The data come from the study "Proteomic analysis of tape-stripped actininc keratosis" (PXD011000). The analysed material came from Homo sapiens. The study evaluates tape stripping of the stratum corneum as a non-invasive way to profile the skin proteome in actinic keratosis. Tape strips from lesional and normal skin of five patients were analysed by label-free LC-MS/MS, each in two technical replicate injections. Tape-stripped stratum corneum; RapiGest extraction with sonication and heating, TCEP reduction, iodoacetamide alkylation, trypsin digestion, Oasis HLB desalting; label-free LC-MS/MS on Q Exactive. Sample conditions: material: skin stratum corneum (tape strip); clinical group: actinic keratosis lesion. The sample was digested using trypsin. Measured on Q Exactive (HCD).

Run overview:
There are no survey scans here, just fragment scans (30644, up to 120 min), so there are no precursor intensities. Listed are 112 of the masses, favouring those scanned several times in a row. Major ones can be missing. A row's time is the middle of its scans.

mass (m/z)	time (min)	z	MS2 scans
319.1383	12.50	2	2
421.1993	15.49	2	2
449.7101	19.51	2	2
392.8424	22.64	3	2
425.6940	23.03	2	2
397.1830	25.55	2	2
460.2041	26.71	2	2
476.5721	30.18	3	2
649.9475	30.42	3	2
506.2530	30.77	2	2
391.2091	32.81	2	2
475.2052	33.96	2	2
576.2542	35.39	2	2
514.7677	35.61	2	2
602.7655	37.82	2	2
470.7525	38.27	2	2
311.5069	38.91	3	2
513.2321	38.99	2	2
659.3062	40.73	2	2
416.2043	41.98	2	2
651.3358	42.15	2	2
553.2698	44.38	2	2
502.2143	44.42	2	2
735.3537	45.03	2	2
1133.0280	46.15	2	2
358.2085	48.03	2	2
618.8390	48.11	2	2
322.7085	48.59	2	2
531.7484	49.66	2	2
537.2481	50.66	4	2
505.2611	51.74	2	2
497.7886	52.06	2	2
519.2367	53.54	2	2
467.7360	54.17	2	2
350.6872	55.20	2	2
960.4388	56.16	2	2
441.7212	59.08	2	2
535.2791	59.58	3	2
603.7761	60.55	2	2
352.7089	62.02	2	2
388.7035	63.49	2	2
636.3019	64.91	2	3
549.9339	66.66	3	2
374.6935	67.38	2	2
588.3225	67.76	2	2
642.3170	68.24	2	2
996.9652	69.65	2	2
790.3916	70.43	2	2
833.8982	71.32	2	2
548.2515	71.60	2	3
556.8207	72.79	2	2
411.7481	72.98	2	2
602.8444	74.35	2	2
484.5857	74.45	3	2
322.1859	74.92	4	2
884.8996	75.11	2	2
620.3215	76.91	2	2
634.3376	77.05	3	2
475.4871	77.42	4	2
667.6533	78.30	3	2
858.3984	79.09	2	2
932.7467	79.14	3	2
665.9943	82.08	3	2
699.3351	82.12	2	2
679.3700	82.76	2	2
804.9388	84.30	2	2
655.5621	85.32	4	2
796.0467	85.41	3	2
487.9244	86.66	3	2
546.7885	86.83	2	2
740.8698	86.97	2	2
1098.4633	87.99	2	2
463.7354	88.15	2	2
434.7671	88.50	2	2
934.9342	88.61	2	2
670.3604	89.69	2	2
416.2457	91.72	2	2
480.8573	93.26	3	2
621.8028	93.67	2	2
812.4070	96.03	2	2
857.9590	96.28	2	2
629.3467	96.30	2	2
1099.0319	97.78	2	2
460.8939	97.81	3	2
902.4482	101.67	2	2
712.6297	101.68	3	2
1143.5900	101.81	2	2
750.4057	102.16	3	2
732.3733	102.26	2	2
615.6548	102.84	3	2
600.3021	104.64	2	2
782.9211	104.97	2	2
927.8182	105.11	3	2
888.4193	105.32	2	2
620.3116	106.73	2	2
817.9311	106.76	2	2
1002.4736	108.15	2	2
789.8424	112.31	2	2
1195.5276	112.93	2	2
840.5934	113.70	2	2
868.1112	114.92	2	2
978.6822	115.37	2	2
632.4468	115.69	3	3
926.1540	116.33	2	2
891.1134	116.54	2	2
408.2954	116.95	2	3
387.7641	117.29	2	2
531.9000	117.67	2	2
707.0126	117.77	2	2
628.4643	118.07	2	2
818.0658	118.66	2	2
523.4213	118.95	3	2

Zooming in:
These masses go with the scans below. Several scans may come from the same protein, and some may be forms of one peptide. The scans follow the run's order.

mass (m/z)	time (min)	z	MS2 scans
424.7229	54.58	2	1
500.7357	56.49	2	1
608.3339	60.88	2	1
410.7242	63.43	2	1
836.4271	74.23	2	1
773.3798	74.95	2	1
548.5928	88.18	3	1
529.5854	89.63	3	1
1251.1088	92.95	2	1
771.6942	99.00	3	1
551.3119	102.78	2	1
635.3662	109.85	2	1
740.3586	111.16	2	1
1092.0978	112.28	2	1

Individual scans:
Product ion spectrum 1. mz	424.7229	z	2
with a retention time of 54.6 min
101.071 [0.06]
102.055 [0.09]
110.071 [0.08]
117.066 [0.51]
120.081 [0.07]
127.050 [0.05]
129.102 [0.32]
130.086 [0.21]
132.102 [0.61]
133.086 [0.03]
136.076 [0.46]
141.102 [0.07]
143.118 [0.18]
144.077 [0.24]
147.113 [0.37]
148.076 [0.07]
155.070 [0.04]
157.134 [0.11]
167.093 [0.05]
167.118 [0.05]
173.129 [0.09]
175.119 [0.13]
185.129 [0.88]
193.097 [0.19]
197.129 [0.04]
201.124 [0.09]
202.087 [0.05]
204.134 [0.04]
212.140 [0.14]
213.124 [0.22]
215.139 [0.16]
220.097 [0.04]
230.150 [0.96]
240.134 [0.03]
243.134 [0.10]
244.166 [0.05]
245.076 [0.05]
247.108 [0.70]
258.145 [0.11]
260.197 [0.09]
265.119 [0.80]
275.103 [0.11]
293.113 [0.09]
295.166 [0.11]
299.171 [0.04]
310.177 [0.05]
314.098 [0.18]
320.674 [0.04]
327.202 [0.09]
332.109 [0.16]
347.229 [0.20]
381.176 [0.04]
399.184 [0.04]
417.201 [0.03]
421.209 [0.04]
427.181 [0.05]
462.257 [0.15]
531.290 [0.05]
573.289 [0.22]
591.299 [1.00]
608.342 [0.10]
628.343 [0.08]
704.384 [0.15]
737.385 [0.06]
Ion assignments: 147.113 y1 | 260.197 y2 | 347.229 y3 | 462.257 y4 | 591.299 y5 | 704.384 y6 | 258.145 b2 | 129.102 y1-H2O | 130.086 y1-NH3 | 573.289 y5-H2O | 240.134 b2-H2O | 117.066 a1 | 230.150 a2 | 314.098 int EDS-H2O | 332.109 int EDS | 102.055 imm. E
Leading candidate: (cam)-SIEDSIK (85%)

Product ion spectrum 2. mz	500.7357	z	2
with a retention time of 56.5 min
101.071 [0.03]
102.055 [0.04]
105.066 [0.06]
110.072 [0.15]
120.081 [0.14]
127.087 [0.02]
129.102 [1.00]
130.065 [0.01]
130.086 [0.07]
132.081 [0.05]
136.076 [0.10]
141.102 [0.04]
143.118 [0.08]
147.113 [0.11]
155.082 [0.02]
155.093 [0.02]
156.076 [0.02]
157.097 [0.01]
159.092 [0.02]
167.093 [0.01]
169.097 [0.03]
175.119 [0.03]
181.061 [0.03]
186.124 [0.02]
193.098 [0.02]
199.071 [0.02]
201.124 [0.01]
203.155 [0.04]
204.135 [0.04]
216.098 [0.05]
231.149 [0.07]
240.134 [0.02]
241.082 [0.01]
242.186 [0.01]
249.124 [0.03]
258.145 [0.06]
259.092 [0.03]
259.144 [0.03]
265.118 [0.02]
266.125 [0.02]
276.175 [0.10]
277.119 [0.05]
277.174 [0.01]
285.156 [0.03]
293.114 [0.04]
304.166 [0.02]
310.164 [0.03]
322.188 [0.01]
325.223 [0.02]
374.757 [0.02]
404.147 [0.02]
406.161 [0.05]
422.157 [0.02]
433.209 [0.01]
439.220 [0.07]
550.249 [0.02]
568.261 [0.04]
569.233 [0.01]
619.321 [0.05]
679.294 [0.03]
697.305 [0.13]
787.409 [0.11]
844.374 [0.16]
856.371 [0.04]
Ion assignments: 147.113 y1 | 439.220 y3 | 568.261 y4 | 697.305 y5 | 844.374 y6 | 157.097 b1 | 304.166 b2 | 433.209 b3 | 130.086 y1-NH3 | 258.145 y2-H2O | 550.249 y4-H2O | 679.294 y5-H2O | 129.102 a1 | 241.082 int EE-H2O | 249.124 int FE-CO | 259.092 int EE | 265.118 int EY-CO | 277.119 int FE | 293.114 int EY | 404.147 int EEY-H2O | 406.161 int FEE | 422.157 int EEY | 102.055 imm. E | 120.081 imm. F | 136.076 imm. Y
Leading candidate: (cam)-VFEEYEK (85%)

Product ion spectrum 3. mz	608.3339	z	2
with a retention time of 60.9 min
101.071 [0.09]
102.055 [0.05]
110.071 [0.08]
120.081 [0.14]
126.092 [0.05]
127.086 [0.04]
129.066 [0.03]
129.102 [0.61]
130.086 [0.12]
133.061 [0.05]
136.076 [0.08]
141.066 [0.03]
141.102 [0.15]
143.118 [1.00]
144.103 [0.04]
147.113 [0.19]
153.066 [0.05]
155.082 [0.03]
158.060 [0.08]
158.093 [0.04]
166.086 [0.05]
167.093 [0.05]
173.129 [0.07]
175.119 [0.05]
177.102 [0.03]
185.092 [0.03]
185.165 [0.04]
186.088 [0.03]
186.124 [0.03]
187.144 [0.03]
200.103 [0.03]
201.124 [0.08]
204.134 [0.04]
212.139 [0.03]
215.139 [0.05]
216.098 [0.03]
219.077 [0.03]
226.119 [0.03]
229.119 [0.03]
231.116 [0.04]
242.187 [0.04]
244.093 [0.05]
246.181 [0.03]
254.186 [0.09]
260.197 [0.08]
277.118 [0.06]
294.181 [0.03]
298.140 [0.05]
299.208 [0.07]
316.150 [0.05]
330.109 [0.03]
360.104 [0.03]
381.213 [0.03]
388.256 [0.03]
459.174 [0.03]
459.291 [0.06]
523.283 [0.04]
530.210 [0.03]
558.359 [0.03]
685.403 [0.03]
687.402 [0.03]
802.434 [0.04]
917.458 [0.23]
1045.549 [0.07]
Ion assignments: 147.113 y1 | 260.197 y2 | 388.256 y3 | 459.291 y4 | 558.359 y5 | 687.402 y6 | 802.434 y7 | 917.458 y8 | 1045.549 y9 | 523.283 y9++ | 299.208 b2 | 129.102 y1-H2O | 130.086 y1-NH3 | 242.187 y2-H2O | 143.118 a1 | 360.104 int DDE | 459.174 int DDEV | 101.071 imm. Q | 102.055 imm. E
Leading candidate: (cam)-LKDDEVAQLK (90%)

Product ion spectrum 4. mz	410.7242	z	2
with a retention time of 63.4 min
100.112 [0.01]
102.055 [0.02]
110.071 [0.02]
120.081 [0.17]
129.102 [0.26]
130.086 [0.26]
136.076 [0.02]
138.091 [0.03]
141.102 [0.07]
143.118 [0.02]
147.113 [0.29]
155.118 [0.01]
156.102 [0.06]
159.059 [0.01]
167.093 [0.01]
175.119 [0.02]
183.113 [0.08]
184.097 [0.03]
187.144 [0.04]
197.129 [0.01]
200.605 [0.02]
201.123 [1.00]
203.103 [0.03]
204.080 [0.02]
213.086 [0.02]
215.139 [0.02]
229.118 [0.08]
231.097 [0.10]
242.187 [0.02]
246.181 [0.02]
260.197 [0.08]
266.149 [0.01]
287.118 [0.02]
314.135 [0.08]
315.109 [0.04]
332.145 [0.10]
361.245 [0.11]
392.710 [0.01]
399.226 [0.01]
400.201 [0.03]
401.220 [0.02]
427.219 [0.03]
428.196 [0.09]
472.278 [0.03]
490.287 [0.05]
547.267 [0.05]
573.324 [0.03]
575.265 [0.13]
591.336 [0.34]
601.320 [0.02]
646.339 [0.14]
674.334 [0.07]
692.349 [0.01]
Ion assignments: 147.113 y1 | 260.197 y2 | 361.245 y3 | 490.287 y4 | 591.336 y5 | 229.118 b2 | 129.102 y1-H2O | 130.086 y1-NH3 | 242.187 y2-H2O | 472.278 y4-H2O | 573.324 y5-H2O | 201.123 a2 | 401.220 parent-H2O++ | 187.144 int LT-CO | 197.129 int LT-H2O | 203.103 int TE-CO | 213.086 int TE-H2O | 215.139 int LT | 231.097 int TE | 314.135 int TET-H2O | 332.145 int TET | 102.055 imm. E
Leading candidate: DLTETLK picked at isotope +1 (90%)

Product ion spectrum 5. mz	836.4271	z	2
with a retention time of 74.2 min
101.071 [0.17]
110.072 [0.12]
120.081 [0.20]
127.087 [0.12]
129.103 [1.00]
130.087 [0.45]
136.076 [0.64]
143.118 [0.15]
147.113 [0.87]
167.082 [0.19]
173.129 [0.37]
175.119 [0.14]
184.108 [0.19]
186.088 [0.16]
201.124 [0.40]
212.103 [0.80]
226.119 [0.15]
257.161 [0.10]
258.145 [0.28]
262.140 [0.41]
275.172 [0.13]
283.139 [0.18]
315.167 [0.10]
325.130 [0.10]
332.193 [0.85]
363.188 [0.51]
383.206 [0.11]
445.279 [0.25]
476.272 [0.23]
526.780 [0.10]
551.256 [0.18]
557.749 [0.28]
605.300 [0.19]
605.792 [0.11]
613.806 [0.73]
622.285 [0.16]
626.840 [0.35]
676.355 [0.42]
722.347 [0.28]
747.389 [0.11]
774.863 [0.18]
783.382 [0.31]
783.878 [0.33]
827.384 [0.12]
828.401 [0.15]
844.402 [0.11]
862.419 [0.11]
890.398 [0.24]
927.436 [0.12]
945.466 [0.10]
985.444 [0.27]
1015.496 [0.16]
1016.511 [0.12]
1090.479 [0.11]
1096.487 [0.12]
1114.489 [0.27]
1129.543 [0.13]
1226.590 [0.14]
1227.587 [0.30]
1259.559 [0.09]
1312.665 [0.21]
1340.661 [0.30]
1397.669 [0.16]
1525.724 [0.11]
Ion assignments: 147.113 y1 | 275.172 y2 | 332.193 y3 | 445.279 y4 | 783.382 b6 | 985.444 b8 | 1114.489 b9 | 557.749 b9++ | 1227.587 b10 | 1340.661 b11 | 1397.669 b12 | 1525.724 b13 | 129.103 y1-H2O | 130.087 y1-NH3 | 257.161 y2-H2O | 258.145 y2-NH3 | 315.167 y3-NH3 | 1096.487 b9-H2O | 1312.665 a11 | 101.071 imm. Q | 110.072 imm. H | 120.081 imm. F
Leading candidate: RH(cam)VFGESDELIGQK (40%); or (cam)-RHVFGESDELIGQK (20%); or RHVFGE(cam)SDELIGQK (5%)
The doubt is over which residue is modified.

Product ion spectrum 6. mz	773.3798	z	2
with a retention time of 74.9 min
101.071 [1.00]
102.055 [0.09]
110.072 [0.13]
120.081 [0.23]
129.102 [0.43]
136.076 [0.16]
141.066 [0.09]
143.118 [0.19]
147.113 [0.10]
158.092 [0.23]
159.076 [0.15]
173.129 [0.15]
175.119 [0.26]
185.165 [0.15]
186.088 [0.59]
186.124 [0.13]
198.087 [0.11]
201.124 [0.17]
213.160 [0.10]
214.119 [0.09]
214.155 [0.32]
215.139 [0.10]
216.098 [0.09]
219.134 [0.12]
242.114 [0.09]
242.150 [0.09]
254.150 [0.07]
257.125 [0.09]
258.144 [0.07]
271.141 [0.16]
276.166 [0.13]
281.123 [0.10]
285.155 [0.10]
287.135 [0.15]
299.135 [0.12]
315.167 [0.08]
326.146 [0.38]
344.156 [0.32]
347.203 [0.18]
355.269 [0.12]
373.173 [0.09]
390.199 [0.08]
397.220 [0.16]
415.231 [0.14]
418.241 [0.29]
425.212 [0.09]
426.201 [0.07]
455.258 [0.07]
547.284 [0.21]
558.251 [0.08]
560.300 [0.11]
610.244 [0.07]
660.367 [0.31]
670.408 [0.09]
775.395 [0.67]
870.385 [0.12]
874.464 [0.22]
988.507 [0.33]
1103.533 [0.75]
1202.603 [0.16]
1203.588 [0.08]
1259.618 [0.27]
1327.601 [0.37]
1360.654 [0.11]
Ion assignments: 175.119 y1 | 276.166 y2 | 347.203 y3 | 418.241 y4 | 547.284 y5 | 660.367 y6 | 775.395 y7 | 874.464 y8 | 988.507 y9 | 1103.533 y10 | 1202.603 y11 | 1259.618 y12 | 186.088 b2 | 287.135 b3 | 344.156 b4 | 558.251 b6 | 326.146 b4-H2O | 425.212 b5-H2O | 101.071 a1 | 158.092 a2 | 141.066 int GT-H2O | 159.076 int GT | 186.124 int NV-CO | 198.087 int GTG-H2O | 214.119 int NV | 216.098 int GTG | 258.144 int TGV | 315.167 int GTGV | 373.173 int TGVD | 102.055 imm. E
Leading candidate: (cam)-AGTGVDNVDLEAATR (70%)

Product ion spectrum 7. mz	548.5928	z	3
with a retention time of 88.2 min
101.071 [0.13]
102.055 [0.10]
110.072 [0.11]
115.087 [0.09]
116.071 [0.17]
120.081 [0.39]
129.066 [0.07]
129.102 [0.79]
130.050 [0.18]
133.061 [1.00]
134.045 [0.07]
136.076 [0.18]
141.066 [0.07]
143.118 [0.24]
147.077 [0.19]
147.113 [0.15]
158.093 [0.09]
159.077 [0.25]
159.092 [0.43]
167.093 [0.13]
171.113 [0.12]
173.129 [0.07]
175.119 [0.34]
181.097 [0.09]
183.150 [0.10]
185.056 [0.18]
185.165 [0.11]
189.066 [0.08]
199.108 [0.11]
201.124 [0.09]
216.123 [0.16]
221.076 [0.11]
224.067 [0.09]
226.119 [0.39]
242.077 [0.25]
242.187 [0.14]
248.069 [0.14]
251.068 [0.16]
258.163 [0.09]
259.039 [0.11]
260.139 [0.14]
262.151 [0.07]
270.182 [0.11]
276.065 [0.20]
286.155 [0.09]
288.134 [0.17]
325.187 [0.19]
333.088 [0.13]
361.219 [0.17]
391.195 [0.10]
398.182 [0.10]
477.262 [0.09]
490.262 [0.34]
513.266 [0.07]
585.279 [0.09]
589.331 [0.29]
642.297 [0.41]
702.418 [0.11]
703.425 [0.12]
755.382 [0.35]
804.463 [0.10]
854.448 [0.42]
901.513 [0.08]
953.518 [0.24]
Ion assignments: 175.119 y1 | 391.195 y3 | 585.279 y4 | 642.297 y5 | 755.382 y6 | 854.448 y7 | 953.518 y8 | 477.262 y8++ | 276.065 b2 | 333.088 b3 | 158.093 y1-NH3 | 286.155 y2-H2O | 248.069 a2 | 270.182 int VLG | 102.055 imm. E | 110.072 imm. H | 159.092 imm. W
Leading candidate: DC(cam)GATWVVLGH(cam)SER (75%)

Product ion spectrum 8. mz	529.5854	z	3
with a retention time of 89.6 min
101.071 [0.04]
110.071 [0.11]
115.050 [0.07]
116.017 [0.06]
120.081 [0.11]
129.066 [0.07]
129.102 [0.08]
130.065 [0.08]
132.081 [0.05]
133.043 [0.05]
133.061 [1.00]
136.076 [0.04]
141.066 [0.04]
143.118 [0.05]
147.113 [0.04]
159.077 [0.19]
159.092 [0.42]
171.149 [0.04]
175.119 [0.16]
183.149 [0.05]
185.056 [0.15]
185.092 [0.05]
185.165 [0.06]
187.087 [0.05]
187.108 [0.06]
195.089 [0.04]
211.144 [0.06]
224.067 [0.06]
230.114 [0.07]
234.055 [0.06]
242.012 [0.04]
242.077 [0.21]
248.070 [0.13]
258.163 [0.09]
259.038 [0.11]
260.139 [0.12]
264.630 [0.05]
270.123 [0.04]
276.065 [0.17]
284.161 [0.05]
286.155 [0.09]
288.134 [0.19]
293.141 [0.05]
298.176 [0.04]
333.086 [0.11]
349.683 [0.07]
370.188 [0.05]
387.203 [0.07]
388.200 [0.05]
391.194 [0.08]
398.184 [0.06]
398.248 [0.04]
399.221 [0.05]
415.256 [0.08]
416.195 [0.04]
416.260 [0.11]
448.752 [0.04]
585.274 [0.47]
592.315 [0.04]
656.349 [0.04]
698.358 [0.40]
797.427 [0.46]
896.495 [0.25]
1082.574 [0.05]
Ion assignments: 175.119 y1 | 391.194 y3 | 264.630 y4++ | 585.274 y5 | 293.141 y5++ | 698.358 y6 | 349.683 y6++ | 797.427 y7 | 399.221 y7++ | 896.495 y8 | 448.752 y8++ | 1082.574 y9 | 592.315 y10++ | 656.349 y12++ | 276.065 b2 | 333.086 b3 | 248.070 a2 | 101.071 int GA-CO | 129.066 int GA | 195.089 int GH | 230.114 int GAT | 260.139 int TW-CO | 270.123 int TW-H2O | 286.155 int WV | 288.134 int TW | 387.203 int TWV | 416.195 int GATW | 110.071 imm. H | 133.043 imm. C(cam) | 159.092 imm. W
Leading candidate: DC(cam)GATWVVLGHSER (99%)

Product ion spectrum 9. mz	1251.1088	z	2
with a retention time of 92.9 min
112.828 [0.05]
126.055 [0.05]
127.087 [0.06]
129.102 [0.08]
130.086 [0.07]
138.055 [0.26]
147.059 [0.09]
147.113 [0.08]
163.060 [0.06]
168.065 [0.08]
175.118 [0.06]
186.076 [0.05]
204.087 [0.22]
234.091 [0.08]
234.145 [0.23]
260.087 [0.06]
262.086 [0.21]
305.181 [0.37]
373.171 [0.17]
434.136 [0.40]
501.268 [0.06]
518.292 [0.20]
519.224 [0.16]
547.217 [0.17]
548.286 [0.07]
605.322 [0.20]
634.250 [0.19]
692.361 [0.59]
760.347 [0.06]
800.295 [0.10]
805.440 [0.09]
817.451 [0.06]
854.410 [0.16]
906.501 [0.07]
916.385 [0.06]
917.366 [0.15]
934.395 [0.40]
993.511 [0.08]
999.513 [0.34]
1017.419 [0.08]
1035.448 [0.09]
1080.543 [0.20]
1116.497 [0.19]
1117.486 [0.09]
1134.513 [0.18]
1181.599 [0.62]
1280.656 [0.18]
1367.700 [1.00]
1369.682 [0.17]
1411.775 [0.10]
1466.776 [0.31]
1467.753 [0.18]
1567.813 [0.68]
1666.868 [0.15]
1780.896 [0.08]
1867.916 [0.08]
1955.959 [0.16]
Ion assignments: 147.113 y1 | 234.145 y2 | 305.181 y3 | 518.292 y5 | 605.322 y6 | 692.361 y7 | 805.440 y8 | 906.501 y9 | 993.511 y10 | 1080.543 y11 | 1181.599 y12 | 1280.656 y13 | 1367.700 y14 | 1466.776 y15 | 1567.813 y16 | 1666.868 y17 | 1780.896 y18 | 262.086 b2 | 434.136 b4 | 547.217 b5 | 634.250 b6 | 934.395 b9 | 1035.448 b10 | 1134.513 b11 | 129.102 y1-H2O | 130.086 y1-NH3 | 501.268 y5-NH3 | 916.385 b9-H2O | 917.366 b9-NH3 | 1017.419 b10-H2O | 1116.497 b11-H2O | 1117.486 b11-NH3 | 147.059 a1 | 234.091 a2 | 519.224 a5 | 260.087 int SGD | 373.171 int SGDL
Leading candidate: (carb)-MSGDLSSNVTVSVTSSTISSNVASK (55%)

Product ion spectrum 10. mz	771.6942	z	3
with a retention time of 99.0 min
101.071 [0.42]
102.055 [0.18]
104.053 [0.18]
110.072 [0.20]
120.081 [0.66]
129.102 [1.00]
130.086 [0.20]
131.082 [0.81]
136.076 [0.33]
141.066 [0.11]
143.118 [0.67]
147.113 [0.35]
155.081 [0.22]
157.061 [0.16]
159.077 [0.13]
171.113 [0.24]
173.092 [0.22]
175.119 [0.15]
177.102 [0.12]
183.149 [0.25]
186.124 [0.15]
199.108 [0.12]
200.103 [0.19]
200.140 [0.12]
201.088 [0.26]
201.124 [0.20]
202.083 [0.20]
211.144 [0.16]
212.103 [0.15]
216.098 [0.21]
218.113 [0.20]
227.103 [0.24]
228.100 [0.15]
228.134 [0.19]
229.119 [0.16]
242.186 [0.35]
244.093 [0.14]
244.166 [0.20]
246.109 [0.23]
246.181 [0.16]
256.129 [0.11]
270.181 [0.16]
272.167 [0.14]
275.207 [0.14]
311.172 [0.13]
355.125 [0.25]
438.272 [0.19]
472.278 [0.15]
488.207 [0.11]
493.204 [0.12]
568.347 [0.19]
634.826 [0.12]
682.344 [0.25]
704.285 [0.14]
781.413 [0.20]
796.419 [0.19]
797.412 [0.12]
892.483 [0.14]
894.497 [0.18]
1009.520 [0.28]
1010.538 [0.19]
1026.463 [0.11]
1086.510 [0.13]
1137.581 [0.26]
Ion assignments: 147.113 y1 | 275.207 y2 | 438.272 y3 | 682.344 y5 | 781.413 y6 | 894.497 y7 | 1009.520 y8 | 1137.581 y9 | 159.077 b1 | 246.109 b2 | 488.207 b4 | 704.285 b6 | 129.102 y1-H2O | 130.086 y1-NH3 | 228.100 b2-H2O | 131.082 a1 | 218.113 a2 | 101.071 imm. Q | 102.055 imm. E | 104.053 imm. M | 136.076 imm. Y
Leading candidate: (cam)-TSQNSELNNMQDLVEDYKK (90%)

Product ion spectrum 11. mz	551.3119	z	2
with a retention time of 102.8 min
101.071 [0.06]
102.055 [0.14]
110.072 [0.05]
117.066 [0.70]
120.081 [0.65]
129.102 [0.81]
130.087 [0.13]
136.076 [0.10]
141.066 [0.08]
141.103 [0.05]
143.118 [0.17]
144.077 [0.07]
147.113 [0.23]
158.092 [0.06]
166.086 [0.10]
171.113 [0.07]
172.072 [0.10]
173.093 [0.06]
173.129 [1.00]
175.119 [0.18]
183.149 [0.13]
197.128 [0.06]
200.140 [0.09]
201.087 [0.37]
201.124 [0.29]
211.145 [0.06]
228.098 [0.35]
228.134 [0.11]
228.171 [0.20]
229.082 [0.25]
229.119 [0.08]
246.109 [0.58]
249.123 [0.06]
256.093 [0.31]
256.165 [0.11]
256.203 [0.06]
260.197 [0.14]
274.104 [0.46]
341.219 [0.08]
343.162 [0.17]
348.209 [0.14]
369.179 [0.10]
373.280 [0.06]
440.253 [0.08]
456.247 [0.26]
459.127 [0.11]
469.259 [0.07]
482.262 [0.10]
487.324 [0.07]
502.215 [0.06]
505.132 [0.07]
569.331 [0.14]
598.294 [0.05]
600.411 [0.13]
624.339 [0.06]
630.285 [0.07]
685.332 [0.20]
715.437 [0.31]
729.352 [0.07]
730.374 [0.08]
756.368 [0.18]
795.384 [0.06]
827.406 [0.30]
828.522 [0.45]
Ion assignments: 147.113 y1 | 260.197 y2 | 373.280 y3 | 487.324 y4 | 600.411 y5 | 715.437 y6 | 828.522 y7 | 274.104 b2 | 502.215 b4 | 129.102 y1-H2O | 130.087 y1-NH3 | 256.093 b2-H2O | 369.179 b3-H2O | 117.066 a1 | 246.109 a2 | 341.219 int LNL | 343.162 int DLN | 456.247 int IDLN | 102.055 imm. E
Leading candidate: (cam)-SEIDLNLIK (50%); or SE(cam)IDLNLIK (15%)
The doubt is over which residue is modified.

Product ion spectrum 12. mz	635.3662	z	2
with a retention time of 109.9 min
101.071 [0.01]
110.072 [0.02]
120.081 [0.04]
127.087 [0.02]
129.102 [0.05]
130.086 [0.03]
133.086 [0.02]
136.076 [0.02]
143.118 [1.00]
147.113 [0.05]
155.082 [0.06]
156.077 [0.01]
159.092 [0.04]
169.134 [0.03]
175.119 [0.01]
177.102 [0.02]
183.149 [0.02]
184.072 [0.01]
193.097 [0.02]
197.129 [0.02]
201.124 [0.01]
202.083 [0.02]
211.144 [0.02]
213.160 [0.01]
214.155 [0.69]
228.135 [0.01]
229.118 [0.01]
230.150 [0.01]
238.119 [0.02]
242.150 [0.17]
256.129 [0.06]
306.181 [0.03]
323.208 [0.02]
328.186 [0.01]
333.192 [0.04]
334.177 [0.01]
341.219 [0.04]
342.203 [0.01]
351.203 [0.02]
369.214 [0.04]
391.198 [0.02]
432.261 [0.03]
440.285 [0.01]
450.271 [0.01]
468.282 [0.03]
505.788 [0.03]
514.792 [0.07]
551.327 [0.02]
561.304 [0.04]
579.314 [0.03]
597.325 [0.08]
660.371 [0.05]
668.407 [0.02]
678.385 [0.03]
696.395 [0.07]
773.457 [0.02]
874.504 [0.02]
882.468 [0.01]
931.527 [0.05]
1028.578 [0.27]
Ion assignments: 147.113 y1 | 333.192 y2 | 432.261 y3 | 561.304 y4 | 660.371 y5 | 773.457 y6 | 874.504 y7 | 931.527 y8 | 1028.578 y9 | 514.792 y9++ | 242.150 b2 | 129.102 y1-H2O | 130.086 y1-NH3 | 505.788 y9-H2O++ | 143.118 a1 | 214.155 a2 | 127.087 int PG-CO | 155.082 int PG | 201.124 int VE-CO | 213.160 int IV | 229.118 int VE | 238.119 int PGT-H2O | 256.129 int PGT | 328.186 int VEV | 342.203 int IVE | 369.214 int PGTI | 468.282 int PGTIV | 597.325 int PGTIVE | 159.092 imm. W
Leading candidate: (cam)-LAPGTIVEVWK (70%)

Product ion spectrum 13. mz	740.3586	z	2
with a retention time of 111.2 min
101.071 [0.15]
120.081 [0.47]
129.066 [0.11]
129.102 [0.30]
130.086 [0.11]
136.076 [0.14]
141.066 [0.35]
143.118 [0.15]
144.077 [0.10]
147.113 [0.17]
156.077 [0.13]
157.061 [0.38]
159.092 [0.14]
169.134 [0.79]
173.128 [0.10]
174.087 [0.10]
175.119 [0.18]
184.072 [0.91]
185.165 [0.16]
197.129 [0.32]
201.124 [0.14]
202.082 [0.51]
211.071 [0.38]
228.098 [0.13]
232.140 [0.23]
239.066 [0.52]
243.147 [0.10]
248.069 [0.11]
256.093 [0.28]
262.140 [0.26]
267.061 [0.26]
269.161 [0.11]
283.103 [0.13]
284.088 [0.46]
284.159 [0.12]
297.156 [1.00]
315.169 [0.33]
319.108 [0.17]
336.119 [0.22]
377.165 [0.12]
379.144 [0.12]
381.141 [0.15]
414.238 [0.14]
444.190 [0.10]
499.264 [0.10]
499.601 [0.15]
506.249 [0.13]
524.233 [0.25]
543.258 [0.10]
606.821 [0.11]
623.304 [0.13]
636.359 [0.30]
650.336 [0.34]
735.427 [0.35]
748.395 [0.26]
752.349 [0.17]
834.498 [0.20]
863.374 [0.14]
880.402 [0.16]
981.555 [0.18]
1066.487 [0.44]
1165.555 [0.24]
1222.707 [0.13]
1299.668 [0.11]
Ion assignments: 147.113 y1 | 262.140 y2 | 377.165 y3 | 524.233 y4 | 623.304 y5 | 752.349 y6 | 880.402 y7 | 1066.487 y8 | 1165.555 y9 | 202.082 b2 | 315.169 b3 | 414.238 b4 | 129.102 y1-H2O | 130.086 y1-NH3 | 863.374 y7-NH3 | 184.072 b2-H2O | 297.156 b3-H2O | 174.087 a2 | 444.190 int WQE | 543.258 int VWQE | 101.071 imm. Q | 120.081 imm. F | 159.092 imm. W
Leading candidate: (cam)-GSIVWQEVFDDK (70%)

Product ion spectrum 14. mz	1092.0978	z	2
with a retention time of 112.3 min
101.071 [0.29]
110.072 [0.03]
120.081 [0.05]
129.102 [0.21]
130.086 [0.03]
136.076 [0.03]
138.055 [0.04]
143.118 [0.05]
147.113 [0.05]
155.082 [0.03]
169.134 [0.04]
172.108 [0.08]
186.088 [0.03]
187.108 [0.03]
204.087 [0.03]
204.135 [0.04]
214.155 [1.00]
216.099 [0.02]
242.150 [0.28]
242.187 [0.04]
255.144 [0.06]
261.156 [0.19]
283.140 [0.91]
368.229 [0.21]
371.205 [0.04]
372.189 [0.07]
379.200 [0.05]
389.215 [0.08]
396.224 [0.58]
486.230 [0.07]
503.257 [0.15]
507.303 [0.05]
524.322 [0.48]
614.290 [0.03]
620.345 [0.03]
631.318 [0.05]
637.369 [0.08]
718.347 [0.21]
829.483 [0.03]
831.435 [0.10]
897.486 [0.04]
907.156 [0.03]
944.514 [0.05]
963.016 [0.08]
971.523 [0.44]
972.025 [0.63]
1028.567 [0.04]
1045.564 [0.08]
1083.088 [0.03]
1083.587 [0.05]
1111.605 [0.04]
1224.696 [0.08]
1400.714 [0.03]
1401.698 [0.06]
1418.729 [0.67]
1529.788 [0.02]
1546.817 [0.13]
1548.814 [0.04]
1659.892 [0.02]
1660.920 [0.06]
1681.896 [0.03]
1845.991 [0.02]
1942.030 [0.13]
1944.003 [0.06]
Ion assignments: 147.113 y1 | 204.135 y2 | 261.156 y3 | 389.215 y4 | 503.257 y5 | 631.318 y6 | 718.347 y7 | 831.435 y8 | 944.514 y9 | 1045.564 y10 | 1418.729 y13 | 1546.817 y14 | 1659.892 y15 | 1942.030 y18 | 971.523 y18++ | 242.150 b2 | 396.224 b4 | 637.369 b6 | 620.345 b11++ | 129.102 y1-H2O | 130.086 y1-NH3 | 187.108 y2-NH3 | 371.205 y4-H2O | 372.189 y4-NH3 | 486.230 y5-NH3 | 614.290 y6-NH3 | 1400.714 y13-H2O | 1401.698 y13-NH3 | 1529.788 y14-NH3 | 963.016 y18-NH3++ | 101.071 a1 | 214.155 a2 | 368.229 a4 | 1083.088 parent-H2O++ | 1083.587 parent-NH3++ | 155.082 int PG | 186.088 int GQ | 216.099 int SQ | 242.187 int LK | 283.140 int PGQ | 524.322 int PGQLK | 120.081 imm. F | 972.025 y18++ isotope
Leading candidate: (cam)-ALPGQLKPFETLLSQNQGGK (75%)

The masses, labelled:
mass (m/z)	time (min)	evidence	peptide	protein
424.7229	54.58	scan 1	(cam)-SIEDSIK	ANXA8L1 (or a close relative)
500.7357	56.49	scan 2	(cam)-VFEEYEK	ANXA8L1 (or a close relative)
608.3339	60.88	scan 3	(cam)-LKDDEVAQLK	LDHB
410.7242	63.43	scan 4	DLTETLK picked at isotope +1	ANXA8L1 (or a close relative)
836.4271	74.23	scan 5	RH(cam)VFGESDELIGQK (only a guess)	TPI1, if the peptide is right
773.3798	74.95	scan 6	(cam)-AGTGVDNVDLEAATR (uncertain)	PHGDH, if the peptide is right
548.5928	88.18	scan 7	DC(cam)GATWVVLGH(cam)SER (uncertain)	TPI1, if the peptide is right
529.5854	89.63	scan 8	DC(cam)GATWVVLGHSER	TPI1
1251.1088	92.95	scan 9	(carb)-MSGDLSSNVTVSVTSSTISSNVASK (uncertain)	KRT2 (or a close relative), if the peptide is right
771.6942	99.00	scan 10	(cam)-TSQNSELNNMQDLVEDYKK	KRT2 (or a close relative)
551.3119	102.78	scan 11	(cam)-SEIDLNLIK (uncertain)	ANXA8L1 (or a close relative), if the peptide is right
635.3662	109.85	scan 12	(cam)-LAPGTIVEVWK (uncertain)	HEXB, if the peptide is right
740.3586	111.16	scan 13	(cam)-GSIVWQEVFDDK (uncertain)	HEXB, if the peptide is right
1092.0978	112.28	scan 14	(cam)-ALPGQLKPFETLLSQNQGGK (uncertain)	GSTP1, if the peptide is right

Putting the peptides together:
- Scans 1, 2 and 4: 3 peptides of Annexin A8-like protein 1 (ANXA8L1, Q5VT79). These scans cover residues 70-76, 216-222 and 227-233 of its 327 residues. Each could also come from a close relative. Scan 11 may belong here too.